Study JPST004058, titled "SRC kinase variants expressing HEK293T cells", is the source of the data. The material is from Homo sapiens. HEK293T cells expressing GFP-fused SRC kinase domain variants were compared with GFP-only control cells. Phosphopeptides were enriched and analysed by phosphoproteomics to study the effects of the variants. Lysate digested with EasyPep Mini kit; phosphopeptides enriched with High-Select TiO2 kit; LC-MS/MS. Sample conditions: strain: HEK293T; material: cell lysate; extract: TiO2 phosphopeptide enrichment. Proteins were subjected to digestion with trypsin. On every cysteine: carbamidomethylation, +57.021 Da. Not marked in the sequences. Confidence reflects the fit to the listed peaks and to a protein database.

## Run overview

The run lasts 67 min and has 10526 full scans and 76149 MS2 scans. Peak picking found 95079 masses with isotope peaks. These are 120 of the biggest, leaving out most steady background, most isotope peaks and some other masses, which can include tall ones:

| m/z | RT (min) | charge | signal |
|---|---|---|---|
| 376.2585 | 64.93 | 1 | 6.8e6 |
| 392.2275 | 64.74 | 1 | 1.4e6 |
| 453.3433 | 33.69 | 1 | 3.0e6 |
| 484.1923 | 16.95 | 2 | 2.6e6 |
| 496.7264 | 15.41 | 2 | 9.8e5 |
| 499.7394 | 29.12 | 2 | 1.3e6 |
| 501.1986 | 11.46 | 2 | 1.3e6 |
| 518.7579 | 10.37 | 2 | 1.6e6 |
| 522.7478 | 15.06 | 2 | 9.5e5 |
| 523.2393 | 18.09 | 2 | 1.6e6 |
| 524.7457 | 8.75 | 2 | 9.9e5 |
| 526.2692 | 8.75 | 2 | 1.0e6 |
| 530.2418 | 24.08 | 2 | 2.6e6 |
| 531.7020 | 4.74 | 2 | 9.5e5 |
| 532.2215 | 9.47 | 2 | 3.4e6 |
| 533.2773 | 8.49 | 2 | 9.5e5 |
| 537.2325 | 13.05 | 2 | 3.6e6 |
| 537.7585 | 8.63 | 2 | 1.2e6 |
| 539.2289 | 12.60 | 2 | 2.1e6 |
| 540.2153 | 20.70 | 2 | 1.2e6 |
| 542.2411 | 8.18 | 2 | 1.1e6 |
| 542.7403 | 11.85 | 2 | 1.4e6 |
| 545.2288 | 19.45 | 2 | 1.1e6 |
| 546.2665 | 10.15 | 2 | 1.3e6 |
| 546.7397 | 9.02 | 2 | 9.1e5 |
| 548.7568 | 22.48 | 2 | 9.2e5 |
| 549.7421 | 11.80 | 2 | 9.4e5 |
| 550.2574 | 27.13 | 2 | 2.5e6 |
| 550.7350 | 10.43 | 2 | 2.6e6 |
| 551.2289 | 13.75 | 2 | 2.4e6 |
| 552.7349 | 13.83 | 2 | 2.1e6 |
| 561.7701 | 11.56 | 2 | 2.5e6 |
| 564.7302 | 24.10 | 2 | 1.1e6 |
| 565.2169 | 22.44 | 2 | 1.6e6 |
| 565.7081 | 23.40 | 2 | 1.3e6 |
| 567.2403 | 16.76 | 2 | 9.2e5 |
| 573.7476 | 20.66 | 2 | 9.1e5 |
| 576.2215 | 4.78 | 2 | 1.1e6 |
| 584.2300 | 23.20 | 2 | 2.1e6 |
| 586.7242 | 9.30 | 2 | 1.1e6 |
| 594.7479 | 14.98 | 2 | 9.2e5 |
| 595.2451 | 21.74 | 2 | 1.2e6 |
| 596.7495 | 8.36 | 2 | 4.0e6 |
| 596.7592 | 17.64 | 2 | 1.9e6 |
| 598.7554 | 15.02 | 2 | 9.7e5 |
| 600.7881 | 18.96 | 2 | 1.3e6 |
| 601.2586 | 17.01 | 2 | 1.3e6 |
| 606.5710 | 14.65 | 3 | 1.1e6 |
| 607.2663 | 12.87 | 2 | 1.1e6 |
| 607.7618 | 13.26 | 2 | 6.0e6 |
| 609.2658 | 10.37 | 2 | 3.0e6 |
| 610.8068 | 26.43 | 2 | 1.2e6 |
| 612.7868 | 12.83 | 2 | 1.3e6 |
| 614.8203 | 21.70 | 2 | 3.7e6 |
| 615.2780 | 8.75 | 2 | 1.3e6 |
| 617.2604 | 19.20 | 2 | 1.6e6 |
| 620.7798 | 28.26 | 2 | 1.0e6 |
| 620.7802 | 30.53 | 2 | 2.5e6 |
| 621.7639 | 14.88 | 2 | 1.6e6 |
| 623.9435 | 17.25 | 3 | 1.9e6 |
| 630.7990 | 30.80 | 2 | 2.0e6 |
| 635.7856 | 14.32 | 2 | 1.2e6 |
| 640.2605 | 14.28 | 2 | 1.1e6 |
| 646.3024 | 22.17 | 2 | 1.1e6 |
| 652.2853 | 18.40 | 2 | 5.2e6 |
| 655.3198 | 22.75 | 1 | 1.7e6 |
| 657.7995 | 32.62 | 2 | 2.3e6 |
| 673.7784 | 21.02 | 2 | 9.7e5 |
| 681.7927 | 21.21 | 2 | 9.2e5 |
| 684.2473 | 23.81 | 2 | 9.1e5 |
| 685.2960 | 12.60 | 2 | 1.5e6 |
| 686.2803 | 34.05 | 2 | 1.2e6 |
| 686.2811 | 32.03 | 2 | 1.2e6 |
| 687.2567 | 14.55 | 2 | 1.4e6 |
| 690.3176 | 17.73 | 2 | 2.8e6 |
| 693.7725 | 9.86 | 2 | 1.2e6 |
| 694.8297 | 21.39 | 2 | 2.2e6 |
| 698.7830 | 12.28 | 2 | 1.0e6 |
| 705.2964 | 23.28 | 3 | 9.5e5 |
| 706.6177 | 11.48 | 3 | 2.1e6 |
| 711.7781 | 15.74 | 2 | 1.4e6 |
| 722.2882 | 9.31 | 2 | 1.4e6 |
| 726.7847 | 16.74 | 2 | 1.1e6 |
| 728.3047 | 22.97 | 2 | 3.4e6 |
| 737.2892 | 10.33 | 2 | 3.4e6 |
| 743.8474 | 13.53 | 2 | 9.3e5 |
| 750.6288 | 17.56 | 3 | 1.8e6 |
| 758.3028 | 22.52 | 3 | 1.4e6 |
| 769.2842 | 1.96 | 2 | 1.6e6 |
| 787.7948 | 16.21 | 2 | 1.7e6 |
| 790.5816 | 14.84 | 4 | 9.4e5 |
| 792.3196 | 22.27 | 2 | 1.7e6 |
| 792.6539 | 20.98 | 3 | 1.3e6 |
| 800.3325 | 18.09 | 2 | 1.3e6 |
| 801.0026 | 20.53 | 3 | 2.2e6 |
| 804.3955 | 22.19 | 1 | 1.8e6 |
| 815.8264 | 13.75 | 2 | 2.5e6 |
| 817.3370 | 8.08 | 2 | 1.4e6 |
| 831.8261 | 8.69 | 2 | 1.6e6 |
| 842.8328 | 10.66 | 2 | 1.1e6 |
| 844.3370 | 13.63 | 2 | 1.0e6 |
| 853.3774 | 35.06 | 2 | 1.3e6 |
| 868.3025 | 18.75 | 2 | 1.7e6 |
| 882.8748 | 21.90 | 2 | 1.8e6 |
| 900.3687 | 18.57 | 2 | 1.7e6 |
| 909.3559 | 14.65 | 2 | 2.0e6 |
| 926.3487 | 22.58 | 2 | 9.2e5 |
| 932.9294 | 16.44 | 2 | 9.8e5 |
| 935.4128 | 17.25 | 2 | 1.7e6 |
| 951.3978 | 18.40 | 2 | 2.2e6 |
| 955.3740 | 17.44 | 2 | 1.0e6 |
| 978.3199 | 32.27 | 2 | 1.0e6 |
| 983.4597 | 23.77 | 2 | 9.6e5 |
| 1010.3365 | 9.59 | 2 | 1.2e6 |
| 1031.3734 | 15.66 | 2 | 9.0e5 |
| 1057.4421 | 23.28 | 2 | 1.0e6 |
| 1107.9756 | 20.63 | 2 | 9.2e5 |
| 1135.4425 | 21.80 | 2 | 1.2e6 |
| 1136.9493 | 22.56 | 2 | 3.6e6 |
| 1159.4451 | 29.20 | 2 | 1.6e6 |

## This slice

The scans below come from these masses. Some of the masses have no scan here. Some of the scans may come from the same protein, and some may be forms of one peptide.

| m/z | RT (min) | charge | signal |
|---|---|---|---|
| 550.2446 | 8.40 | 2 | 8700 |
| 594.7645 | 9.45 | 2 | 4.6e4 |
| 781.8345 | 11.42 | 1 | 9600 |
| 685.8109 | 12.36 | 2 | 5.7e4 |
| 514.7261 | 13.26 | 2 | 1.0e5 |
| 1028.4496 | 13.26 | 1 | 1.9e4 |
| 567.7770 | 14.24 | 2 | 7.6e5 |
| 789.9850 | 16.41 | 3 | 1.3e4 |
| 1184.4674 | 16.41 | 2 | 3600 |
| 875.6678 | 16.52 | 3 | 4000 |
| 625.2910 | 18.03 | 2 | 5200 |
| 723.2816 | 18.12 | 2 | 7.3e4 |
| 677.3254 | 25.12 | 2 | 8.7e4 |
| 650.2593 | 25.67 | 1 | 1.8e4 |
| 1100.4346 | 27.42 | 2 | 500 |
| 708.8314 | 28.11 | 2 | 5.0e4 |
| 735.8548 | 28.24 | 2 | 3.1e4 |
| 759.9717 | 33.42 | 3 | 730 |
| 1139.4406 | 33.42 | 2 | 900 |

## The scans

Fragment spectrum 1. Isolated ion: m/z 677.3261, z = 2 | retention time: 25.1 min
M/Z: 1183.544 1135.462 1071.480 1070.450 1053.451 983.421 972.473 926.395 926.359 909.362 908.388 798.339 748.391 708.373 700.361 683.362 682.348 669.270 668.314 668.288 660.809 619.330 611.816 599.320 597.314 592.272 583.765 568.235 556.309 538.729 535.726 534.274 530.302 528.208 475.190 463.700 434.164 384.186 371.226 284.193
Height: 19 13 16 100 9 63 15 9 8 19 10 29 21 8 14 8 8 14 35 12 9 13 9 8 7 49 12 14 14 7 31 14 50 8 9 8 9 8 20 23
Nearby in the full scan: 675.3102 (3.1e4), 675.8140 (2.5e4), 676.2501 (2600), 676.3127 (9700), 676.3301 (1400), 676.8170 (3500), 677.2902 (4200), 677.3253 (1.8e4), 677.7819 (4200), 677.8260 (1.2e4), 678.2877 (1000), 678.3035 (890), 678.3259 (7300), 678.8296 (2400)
Peak assignments: y(5) (530.302), y(7) (798.339), y(8) (926.395), y(8)++ (463.700), y(9) (983.421), y(10) (1070.450), y(10)++ (535.726), y(11) (1183.544), y(11)++ (592.272), b(3) (284.193), b(4) (371.226), b(6) (556.309), y(6)-H3PO4 (599.320), y(7)-H3PO4 (700.361), y(8)-H2O (908.388), y(8)-NH3 (909.362), y(10)-H3PO4 (972.473), y(11)-NH3++ (583.765), precursor-H2O++ (668.314), internal-PTNA (384.186)
Candidates:
  GLLSGQTS(ph)PTNAK	95%

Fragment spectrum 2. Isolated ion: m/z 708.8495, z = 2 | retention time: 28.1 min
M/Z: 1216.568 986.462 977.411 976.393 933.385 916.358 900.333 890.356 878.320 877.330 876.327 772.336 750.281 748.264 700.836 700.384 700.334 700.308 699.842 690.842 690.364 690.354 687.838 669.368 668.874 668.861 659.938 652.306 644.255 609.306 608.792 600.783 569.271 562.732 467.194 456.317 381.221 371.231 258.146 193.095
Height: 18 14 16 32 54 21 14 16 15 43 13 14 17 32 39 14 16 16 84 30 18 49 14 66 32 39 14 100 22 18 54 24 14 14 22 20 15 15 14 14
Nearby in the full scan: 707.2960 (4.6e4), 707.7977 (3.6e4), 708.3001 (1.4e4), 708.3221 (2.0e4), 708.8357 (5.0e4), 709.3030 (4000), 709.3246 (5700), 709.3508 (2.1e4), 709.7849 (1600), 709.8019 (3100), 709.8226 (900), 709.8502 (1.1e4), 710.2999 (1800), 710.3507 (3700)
Peak assignments: y(6) (690.354), y(7) (933.385), y(7)++ (467.194), y(10) (1216.568), y(10)++ (608.792), y(11)++ (652.306), b(3) (258.146), b(4) (371.231), y(7)-NH3 (916.358), precursor-H2O++ (699.842), precursor-NH3++ (700.334)
Candidates:
  ISGLIY(ph)EETRGV	90%

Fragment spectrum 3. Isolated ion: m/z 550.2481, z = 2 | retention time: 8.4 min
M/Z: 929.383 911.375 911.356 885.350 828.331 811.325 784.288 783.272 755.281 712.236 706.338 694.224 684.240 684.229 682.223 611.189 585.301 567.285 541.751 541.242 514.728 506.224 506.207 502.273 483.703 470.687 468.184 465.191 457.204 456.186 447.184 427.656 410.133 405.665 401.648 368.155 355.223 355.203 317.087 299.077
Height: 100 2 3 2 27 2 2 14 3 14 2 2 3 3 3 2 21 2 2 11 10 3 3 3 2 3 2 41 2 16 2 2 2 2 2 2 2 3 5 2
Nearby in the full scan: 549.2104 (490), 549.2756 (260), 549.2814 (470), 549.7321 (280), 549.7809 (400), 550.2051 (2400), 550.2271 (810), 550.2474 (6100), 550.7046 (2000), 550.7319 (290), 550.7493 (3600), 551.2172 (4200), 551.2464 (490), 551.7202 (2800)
Peak assignments: y(3) (355.203), y(5) (585.301), y(6) (828.331), y(7) (929.383), y(7)++ (465.191), y(8)++ (514.728), y(5)-H2O (567.285), y(6)-H2O++ (405.665), y(7)-H2O (911.356), y(7)-H2O++ (456.186), y(8)-NH3++ (506.207), b(8)-H2O++ (468.184), precursor-H2O++ (541.242), internal-TEH (368.155), internal-Y(ph)TEH (611.189)
Candidates:
  AVTY(ph)TEHAK	99%

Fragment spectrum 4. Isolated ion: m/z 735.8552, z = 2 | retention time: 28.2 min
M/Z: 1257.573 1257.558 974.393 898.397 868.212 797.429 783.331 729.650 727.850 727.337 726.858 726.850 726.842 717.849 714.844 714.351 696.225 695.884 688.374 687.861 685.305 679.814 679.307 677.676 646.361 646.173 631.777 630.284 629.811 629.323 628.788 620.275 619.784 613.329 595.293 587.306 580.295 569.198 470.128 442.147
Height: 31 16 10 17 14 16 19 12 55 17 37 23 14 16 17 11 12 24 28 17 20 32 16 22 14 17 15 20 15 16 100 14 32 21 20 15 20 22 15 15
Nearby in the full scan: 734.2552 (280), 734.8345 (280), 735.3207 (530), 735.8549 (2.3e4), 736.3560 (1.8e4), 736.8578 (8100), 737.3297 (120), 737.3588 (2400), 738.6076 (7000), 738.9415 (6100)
Peak assignments: y(5) (688.374), y(9)++ (628.788), y(10)++ (679.307), b(6) (783.331), y(9)-H2O++ (619.784), y(9)-NH3++ (620.275), precursor-H2O++ (726.850), precursor-NH3++ (727.337), internal-PY(ph)EV (569.198)
Candidates:
  LTPY(ph)EVDELRR	90%

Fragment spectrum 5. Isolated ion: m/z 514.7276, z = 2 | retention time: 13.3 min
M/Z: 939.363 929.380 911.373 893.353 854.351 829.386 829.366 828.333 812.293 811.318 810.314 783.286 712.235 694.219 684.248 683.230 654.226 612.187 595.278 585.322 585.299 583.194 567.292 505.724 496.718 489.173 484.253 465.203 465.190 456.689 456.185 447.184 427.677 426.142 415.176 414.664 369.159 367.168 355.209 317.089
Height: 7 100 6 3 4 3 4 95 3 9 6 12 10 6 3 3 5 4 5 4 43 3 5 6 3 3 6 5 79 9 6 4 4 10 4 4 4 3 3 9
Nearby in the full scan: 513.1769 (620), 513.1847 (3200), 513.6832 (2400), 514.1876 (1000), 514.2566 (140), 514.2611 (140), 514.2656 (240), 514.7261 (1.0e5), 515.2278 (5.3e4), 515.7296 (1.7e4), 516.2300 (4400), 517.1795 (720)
Compared with scan 3, the neutral mass is about 71.04 Da lighter. Recurring here: scan 3's y(3), y(5), y(6), y(7) and y(7)++.
Peak assignments: y(3) (355.209), y(4) (484.253), y(5) (585.299), y(6) (828.333), y(6)++ (414.664), y(7) (929.380), y(7)++ (465.190), b(6) (811.318), y(5)-H2O (567.292), y(6)-H2O (810.314), y(7)-H2O (911.373), y(7)-H2O++ (456.185), b(3)-H2O (426.142), precursor-H2O++ (505.724)
Candidates:
  VTY(ph)TEHAK	99%

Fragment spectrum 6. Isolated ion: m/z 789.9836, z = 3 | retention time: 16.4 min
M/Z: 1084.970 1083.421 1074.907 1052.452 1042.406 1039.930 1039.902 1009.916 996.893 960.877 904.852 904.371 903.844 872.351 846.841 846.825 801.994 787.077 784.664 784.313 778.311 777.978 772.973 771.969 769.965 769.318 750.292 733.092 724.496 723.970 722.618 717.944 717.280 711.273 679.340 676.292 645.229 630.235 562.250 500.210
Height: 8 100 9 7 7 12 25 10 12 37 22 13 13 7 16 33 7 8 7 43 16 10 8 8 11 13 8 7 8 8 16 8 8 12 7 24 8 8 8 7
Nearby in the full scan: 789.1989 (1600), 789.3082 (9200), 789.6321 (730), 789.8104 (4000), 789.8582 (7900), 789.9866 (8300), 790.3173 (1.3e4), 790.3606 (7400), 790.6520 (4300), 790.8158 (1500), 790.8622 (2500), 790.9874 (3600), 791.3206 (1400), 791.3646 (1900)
Peak assignments: y(12)++ (846.825), y(13)++ (903.844), y(14)++ (960.877), y(16)++ (1039.902), y(17)++ (1083.421), y(17)+++ (722.618), b(6) (562.250), b(7) (676.292), y(17)-NH3++ (1074.907), precursor-NH3+++ (784.313)
Candidates:
  TTSSANNPNLM(ox)Y(ph)QDECDRR	90%

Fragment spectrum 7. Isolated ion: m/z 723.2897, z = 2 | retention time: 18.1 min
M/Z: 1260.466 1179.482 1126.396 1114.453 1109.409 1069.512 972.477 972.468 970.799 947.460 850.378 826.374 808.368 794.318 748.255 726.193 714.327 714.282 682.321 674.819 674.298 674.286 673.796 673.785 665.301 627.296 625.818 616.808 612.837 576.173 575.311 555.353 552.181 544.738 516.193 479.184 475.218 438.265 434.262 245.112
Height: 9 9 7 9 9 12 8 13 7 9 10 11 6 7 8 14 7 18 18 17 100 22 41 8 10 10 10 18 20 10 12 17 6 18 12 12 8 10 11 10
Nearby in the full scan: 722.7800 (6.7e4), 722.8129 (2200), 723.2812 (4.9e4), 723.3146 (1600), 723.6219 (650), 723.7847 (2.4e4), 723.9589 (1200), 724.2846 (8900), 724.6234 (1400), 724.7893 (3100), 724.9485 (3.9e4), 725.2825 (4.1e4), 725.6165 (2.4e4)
Peak assignments: y(4) (434.262), y(7) (826.374), b(6) (748.255), y(7)-H2O (808.368), b(10)-H3PO4 (1114.453), precursor-H3PO4++ (674.298), precursor-H2O++ (714.282)
Candidates:
  S(ph)HISDQS(ph)PLSSK	35%
  S(ph)HISDQSPLS(ph)SK	25%
  SHIS(ph)DQS(ph)PLSSK	15%
  S(ph)HISDQSPLSS(ph)K	10%
The peaks do not settle the modification site.

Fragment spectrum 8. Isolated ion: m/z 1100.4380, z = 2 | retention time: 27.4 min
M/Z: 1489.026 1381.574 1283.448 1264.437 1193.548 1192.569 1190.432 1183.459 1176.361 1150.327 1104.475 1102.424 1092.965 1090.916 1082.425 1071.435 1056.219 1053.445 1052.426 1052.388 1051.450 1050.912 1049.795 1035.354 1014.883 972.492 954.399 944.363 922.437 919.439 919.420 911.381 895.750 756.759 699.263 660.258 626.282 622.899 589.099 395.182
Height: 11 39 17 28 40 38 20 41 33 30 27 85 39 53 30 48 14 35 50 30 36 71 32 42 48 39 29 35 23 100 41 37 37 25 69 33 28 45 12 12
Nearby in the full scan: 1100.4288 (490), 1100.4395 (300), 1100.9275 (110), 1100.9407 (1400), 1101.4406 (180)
Peak assignments: none
Candidates: no reliable match

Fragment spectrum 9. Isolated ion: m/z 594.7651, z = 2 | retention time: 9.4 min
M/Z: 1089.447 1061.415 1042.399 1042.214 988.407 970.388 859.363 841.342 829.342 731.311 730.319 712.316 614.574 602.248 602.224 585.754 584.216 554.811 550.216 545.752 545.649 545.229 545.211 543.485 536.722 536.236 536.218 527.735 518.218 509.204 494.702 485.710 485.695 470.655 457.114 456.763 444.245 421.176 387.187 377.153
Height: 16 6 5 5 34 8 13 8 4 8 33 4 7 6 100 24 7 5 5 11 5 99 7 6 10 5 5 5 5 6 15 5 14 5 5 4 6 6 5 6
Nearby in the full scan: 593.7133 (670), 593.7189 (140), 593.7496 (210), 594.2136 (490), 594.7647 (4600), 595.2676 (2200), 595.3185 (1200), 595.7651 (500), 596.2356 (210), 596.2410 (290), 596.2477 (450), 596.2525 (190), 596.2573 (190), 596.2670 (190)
Peak assignments: y(4) (602.224), y(5) (730.319), y(6) (859.363), y(7) (988.407), y(7)++ (494.702), y(8) (1089.447), y(8)++ (545.229), b(8) (1042.399), y(4)-H2O (584.216), y(5)-H2O (712.316), y(6)-H2O (841.342), y(6)-H2O++ (421.176), y(7)-H2O (970.388), y(7)-H2O++ (485.695), y(8)-H2O++ (536.218), y(8)-NH3++ (536.722), precursor-H2O++ (585.754), internal-EEK (387.187)
Candidates:
  VTEEKPY(ph)DK	99%

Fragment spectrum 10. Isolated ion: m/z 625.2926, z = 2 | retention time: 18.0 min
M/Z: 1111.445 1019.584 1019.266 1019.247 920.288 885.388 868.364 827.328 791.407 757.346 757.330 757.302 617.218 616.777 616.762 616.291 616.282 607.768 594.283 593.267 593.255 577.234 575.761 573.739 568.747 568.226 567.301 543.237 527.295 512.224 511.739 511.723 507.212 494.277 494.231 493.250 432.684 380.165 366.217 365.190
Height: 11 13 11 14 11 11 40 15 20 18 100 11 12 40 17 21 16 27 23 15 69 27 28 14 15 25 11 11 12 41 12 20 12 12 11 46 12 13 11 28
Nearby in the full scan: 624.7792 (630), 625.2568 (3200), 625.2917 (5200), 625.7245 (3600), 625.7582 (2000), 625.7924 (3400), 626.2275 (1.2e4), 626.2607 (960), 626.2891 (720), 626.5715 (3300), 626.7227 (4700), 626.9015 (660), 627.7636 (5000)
Peak assignments: y(5) (757.330), y(6) (885.388), y(7)++ (511.723), y(8)++ (568.747), b(3) (365.190), b(4) (493.250), y(6)-NH3 (868.364), precursor-H2O++ (616.282), precursor-NH3++ (616.777), internal-NHQ (380.165)
Candidates:
  INHQPY(ph)LER	98%

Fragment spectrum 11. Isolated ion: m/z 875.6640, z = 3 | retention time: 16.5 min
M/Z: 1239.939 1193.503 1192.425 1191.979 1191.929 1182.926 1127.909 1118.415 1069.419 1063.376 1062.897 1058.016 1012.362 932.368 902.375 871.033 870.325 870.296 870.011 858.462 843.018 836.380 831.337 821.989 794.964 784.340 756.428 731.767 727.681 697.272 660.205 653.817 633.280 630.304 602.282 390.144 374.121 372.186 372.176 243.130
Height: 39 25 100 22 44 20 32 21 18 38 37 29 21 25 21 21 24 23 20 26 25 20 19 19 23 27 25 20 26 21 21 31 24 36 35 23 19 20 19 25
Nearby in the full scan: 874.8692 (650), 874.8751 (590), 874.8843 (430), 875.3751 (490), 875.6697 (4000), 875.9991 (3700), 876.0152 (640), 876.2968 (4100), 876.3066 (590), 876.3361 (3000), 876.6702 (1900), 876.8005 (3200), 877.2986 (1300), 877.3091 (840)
Peak assignments: y(2) (390.144), y(15)++ (1012.362), y(16)++ (1062.897), y(18)++ (1191.929), b(2) (243.130), b(3) (372.176), b(18)++ (1118.415), b(19)++ (1239.939), y(18)-H2O++ (1182.926), precursor-H3PO4+++ (843.018), internal-EED (374.121), y(18)++ M+1 (1192.425)
Candidates:
  LEEETEEDEEEKEQDEDEY(ph)K	90%

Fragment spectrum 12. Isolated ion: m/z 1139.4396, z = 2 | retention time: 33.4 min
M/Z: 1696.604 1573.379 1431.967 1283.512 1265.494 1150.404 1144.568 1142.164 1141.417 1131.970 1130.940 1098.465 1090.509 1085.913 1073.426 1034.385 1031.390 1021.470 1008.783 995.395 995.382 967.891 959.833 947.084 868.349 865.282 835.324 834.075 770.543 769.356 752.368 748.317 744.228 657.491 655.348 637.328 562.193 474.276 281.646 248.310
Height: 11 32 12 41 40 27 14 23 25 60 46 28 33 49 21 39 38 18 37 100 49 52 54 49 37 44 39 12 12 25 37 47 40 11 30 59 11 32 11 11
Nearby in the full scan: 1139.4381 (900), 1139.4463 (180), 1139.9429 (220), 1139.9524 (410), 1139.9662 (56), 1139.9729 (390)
Peak assignments: y(10) (1283.512), y(14)++ (959.833), b(4) (474.276), b(5) (637.328), b(6) (752.368), b(7) (995.395), y(10)-H2O (1265.494), precursor-NH3++ (1130.940)
Candidates:
  FVINYDY(ph)PNSSEDY(ph)VHR	80%

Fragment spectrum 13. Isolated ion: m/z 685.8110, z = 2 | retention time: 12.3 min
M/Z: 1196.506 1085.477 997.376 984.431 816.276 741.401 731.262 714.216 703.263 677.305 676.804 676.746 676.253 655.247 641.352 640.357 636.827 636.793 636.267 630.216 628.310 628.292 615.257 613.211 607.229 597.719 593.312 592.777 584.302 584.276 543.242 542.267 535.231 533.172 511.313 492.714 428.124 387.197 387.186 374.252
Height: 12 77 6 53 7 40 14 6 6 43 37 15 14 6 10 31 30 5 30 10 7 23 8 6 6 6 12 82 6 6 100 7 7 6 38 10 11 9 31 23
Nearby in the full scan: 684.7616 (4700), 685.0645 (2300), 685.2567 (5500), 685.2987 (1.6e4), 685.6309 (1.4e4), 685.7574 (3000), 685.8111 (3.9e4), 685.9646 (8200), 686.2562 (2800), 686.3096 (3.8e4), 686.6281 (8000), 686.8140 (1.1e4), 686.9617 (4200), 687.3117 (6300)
Peak assignments: y(3) (374.252), y(4) (511.313), y(5) (640.357), y(6) (741.401), y(7) (984.431), y(7)++ (492.714), y(8) (1085.477), y(8)++ (543.242), y(9)++ (592.777), y(10)++ (628.292), b(4) (387.186), b(5) (630.216), b(6) (731.262), b(8) (997.376), b(10) (1196.506), precursor-H3PO4++ (636.827), precursor-H2O++ (676.804), precursor-NH3++ (677.305)
Candidates:
  DAVTY(ph)TEHAKR	99%

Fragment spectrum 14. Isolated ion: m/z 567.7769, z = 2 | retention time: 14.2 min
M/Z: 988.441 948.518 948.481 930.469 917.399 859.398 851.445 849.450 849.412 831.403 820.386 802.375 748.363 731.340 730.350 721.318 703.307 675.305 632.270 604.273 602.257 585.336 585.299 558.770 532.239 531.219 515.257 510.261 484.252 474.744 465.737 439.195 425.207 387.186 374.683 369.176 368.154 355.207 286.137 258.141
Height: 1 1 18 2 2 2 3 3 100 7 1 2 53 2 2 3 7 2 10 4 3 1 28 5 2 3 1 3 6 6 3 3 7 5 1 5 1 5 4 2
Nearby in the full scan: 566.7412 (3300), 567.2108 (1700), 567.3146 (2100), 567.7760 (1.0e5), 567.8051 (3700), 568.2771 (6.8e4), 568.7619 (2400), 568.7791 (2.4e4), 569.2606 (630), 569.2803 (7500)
Against scan 5, the neutral mass is about 106.10 Da heavier. Shared peaks include scan 5's y(3), y(4) and y(5). Moved by the same mass: that scan's b(6) to 917.399 (b(8) here).
Peak assignments: y(3) (355.207), y(4) (484.252), y(5) (585.299), y(6) (748.363), y(6)++ (374.683), y(7) (849.412), y(7)++ (425.207), y(8) (948.481), y(8)++ (474.744), y(9)++ (510.261), b(3) (286.137), b(4) (387.186), b(8) (917.399), b(9) (988.441), y(6)-H2O (730.350), y(6)-NH3 (731.340), y(7)-H2O (831.403), y(8)-H2O (930.469), y(8)-H2O++ (465.737), b(4)-H2O (369.176), b(5)-H2O (532.239), a(3) (258.141), precursor-H2O++ (558.770), internal-TEH (368.154), internal-TEHA (439.195), internal-YTEH (531.219)
Candidates:
  DAVTYTEHAK	99%

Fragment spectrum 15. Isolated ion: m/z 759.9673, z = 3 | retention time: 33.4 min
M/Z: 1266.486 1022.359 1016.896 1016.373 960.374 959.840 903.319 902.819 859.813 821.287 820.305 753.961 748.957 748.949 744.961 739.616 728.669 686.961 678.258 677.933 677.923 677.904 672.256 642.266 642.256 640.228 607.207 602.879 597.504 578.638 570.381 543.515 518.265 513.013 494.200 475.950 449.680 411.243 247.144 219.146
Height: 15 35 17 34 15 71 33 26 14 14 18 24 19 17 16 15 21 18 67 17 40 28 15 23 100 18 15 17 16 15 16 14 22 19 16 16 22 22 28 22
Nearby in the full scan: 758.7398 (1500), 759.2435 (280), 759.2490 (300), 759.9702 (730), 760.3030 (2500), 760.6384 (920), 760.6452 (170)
Peak assignments: y(3) (411.243), y(6)++ (449.680), y(10)++ (642.256), y(12)++ (821.287), y(13)++ (902.819), y(14)++ (959.840), y(14)+++ (640.228), y(15)++ (1016.373), y(15)+++ (677.923), b(2) (247.144), y(10)-NH3 (1266.486), a(2) (219.146), precursor-H2O+++ (753.961), y(15)+++ M+1 (678.258), y(13)++ M+1 (903.319)
Candidates:
  FVINYDY(ph)PNSSEDY(ph)VHR	80%

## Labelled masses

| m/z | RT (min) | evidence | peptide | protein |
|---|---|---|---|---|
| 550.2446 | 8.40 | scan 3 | AVTY(ph)TEHAK | H4C1 |
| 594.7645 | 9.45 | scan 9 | VTEEKPY(ph)DK | TRUB1 |
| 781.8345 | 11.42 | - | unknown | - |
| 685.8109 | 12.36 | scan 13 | DAVTY(ph)TEHAKR | H4C1 |
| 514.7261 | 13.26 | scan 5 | VTY(ph)TEHAK | H4C1 |
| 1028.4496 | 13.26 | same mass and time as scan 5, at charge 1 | VTY(ph)TEHAK | H4C1 |
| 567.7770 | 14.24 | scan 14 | DAVTYTEHAK | H4C1 |
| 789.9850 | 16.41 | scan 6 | TTSSANNPNLM(ox)Y(ph)QDECDRR | DDX17 |
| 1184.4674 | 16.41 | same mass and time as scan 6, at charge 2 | TTSSANNPNLM(ox)Y(ph)QDECDRR | DDX17 |
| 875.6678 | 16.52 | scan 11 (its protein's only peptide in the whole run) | LEEETEEDEEEKEQDEDEY(ph)K | GPATCH11 (rests on one peptide) |
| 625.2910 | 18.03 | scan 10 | INHQPY(ph)LER | DDX17 |
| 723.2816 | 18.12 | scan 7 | S(ph)HISDQS(ph)PLSSK (only a guess) | TMPO, if the peptide is right |
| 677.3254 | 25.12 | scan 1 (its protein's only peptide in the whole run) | GLLSGQTS(ph)PTNAK | BORCS5 (rests on one peptide) |
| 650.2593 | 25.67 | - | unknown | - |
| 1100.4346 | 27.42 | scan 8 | unknown | - |
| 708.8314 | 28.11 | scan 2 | ISGLIY(ph)EETRGV | H4C1 |
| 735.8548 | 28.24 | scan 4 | LTPY(ph)EVDELRR | DDX17 |
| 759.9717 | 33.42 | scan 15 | FVINYDY(ph)PNSSEDY(ph)VHR (uncertain) | DDX17, if the peptide is right |
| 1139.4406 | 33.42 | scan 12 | FVINYDY(ph)PNSSEDY(ph)VHR (uncertain) | DDX17, if the peptide is right |

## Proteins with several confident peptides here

- Scans 2, 3, 5, 13 and 14: 5 peptides of Histone H4 (H4C1, P62805). These scans cover residues 47-58 and 69-79 of its 103 residues.
- Scans 4, 6 and 10: 3 peptides of Probable ATP-dependent RNA helicase DDX17 (DDX17, Q92841). These scans cover residues 144-154, 233-241 and 569-587 of its 729 residues. Scans 12 and 15 may belong here too.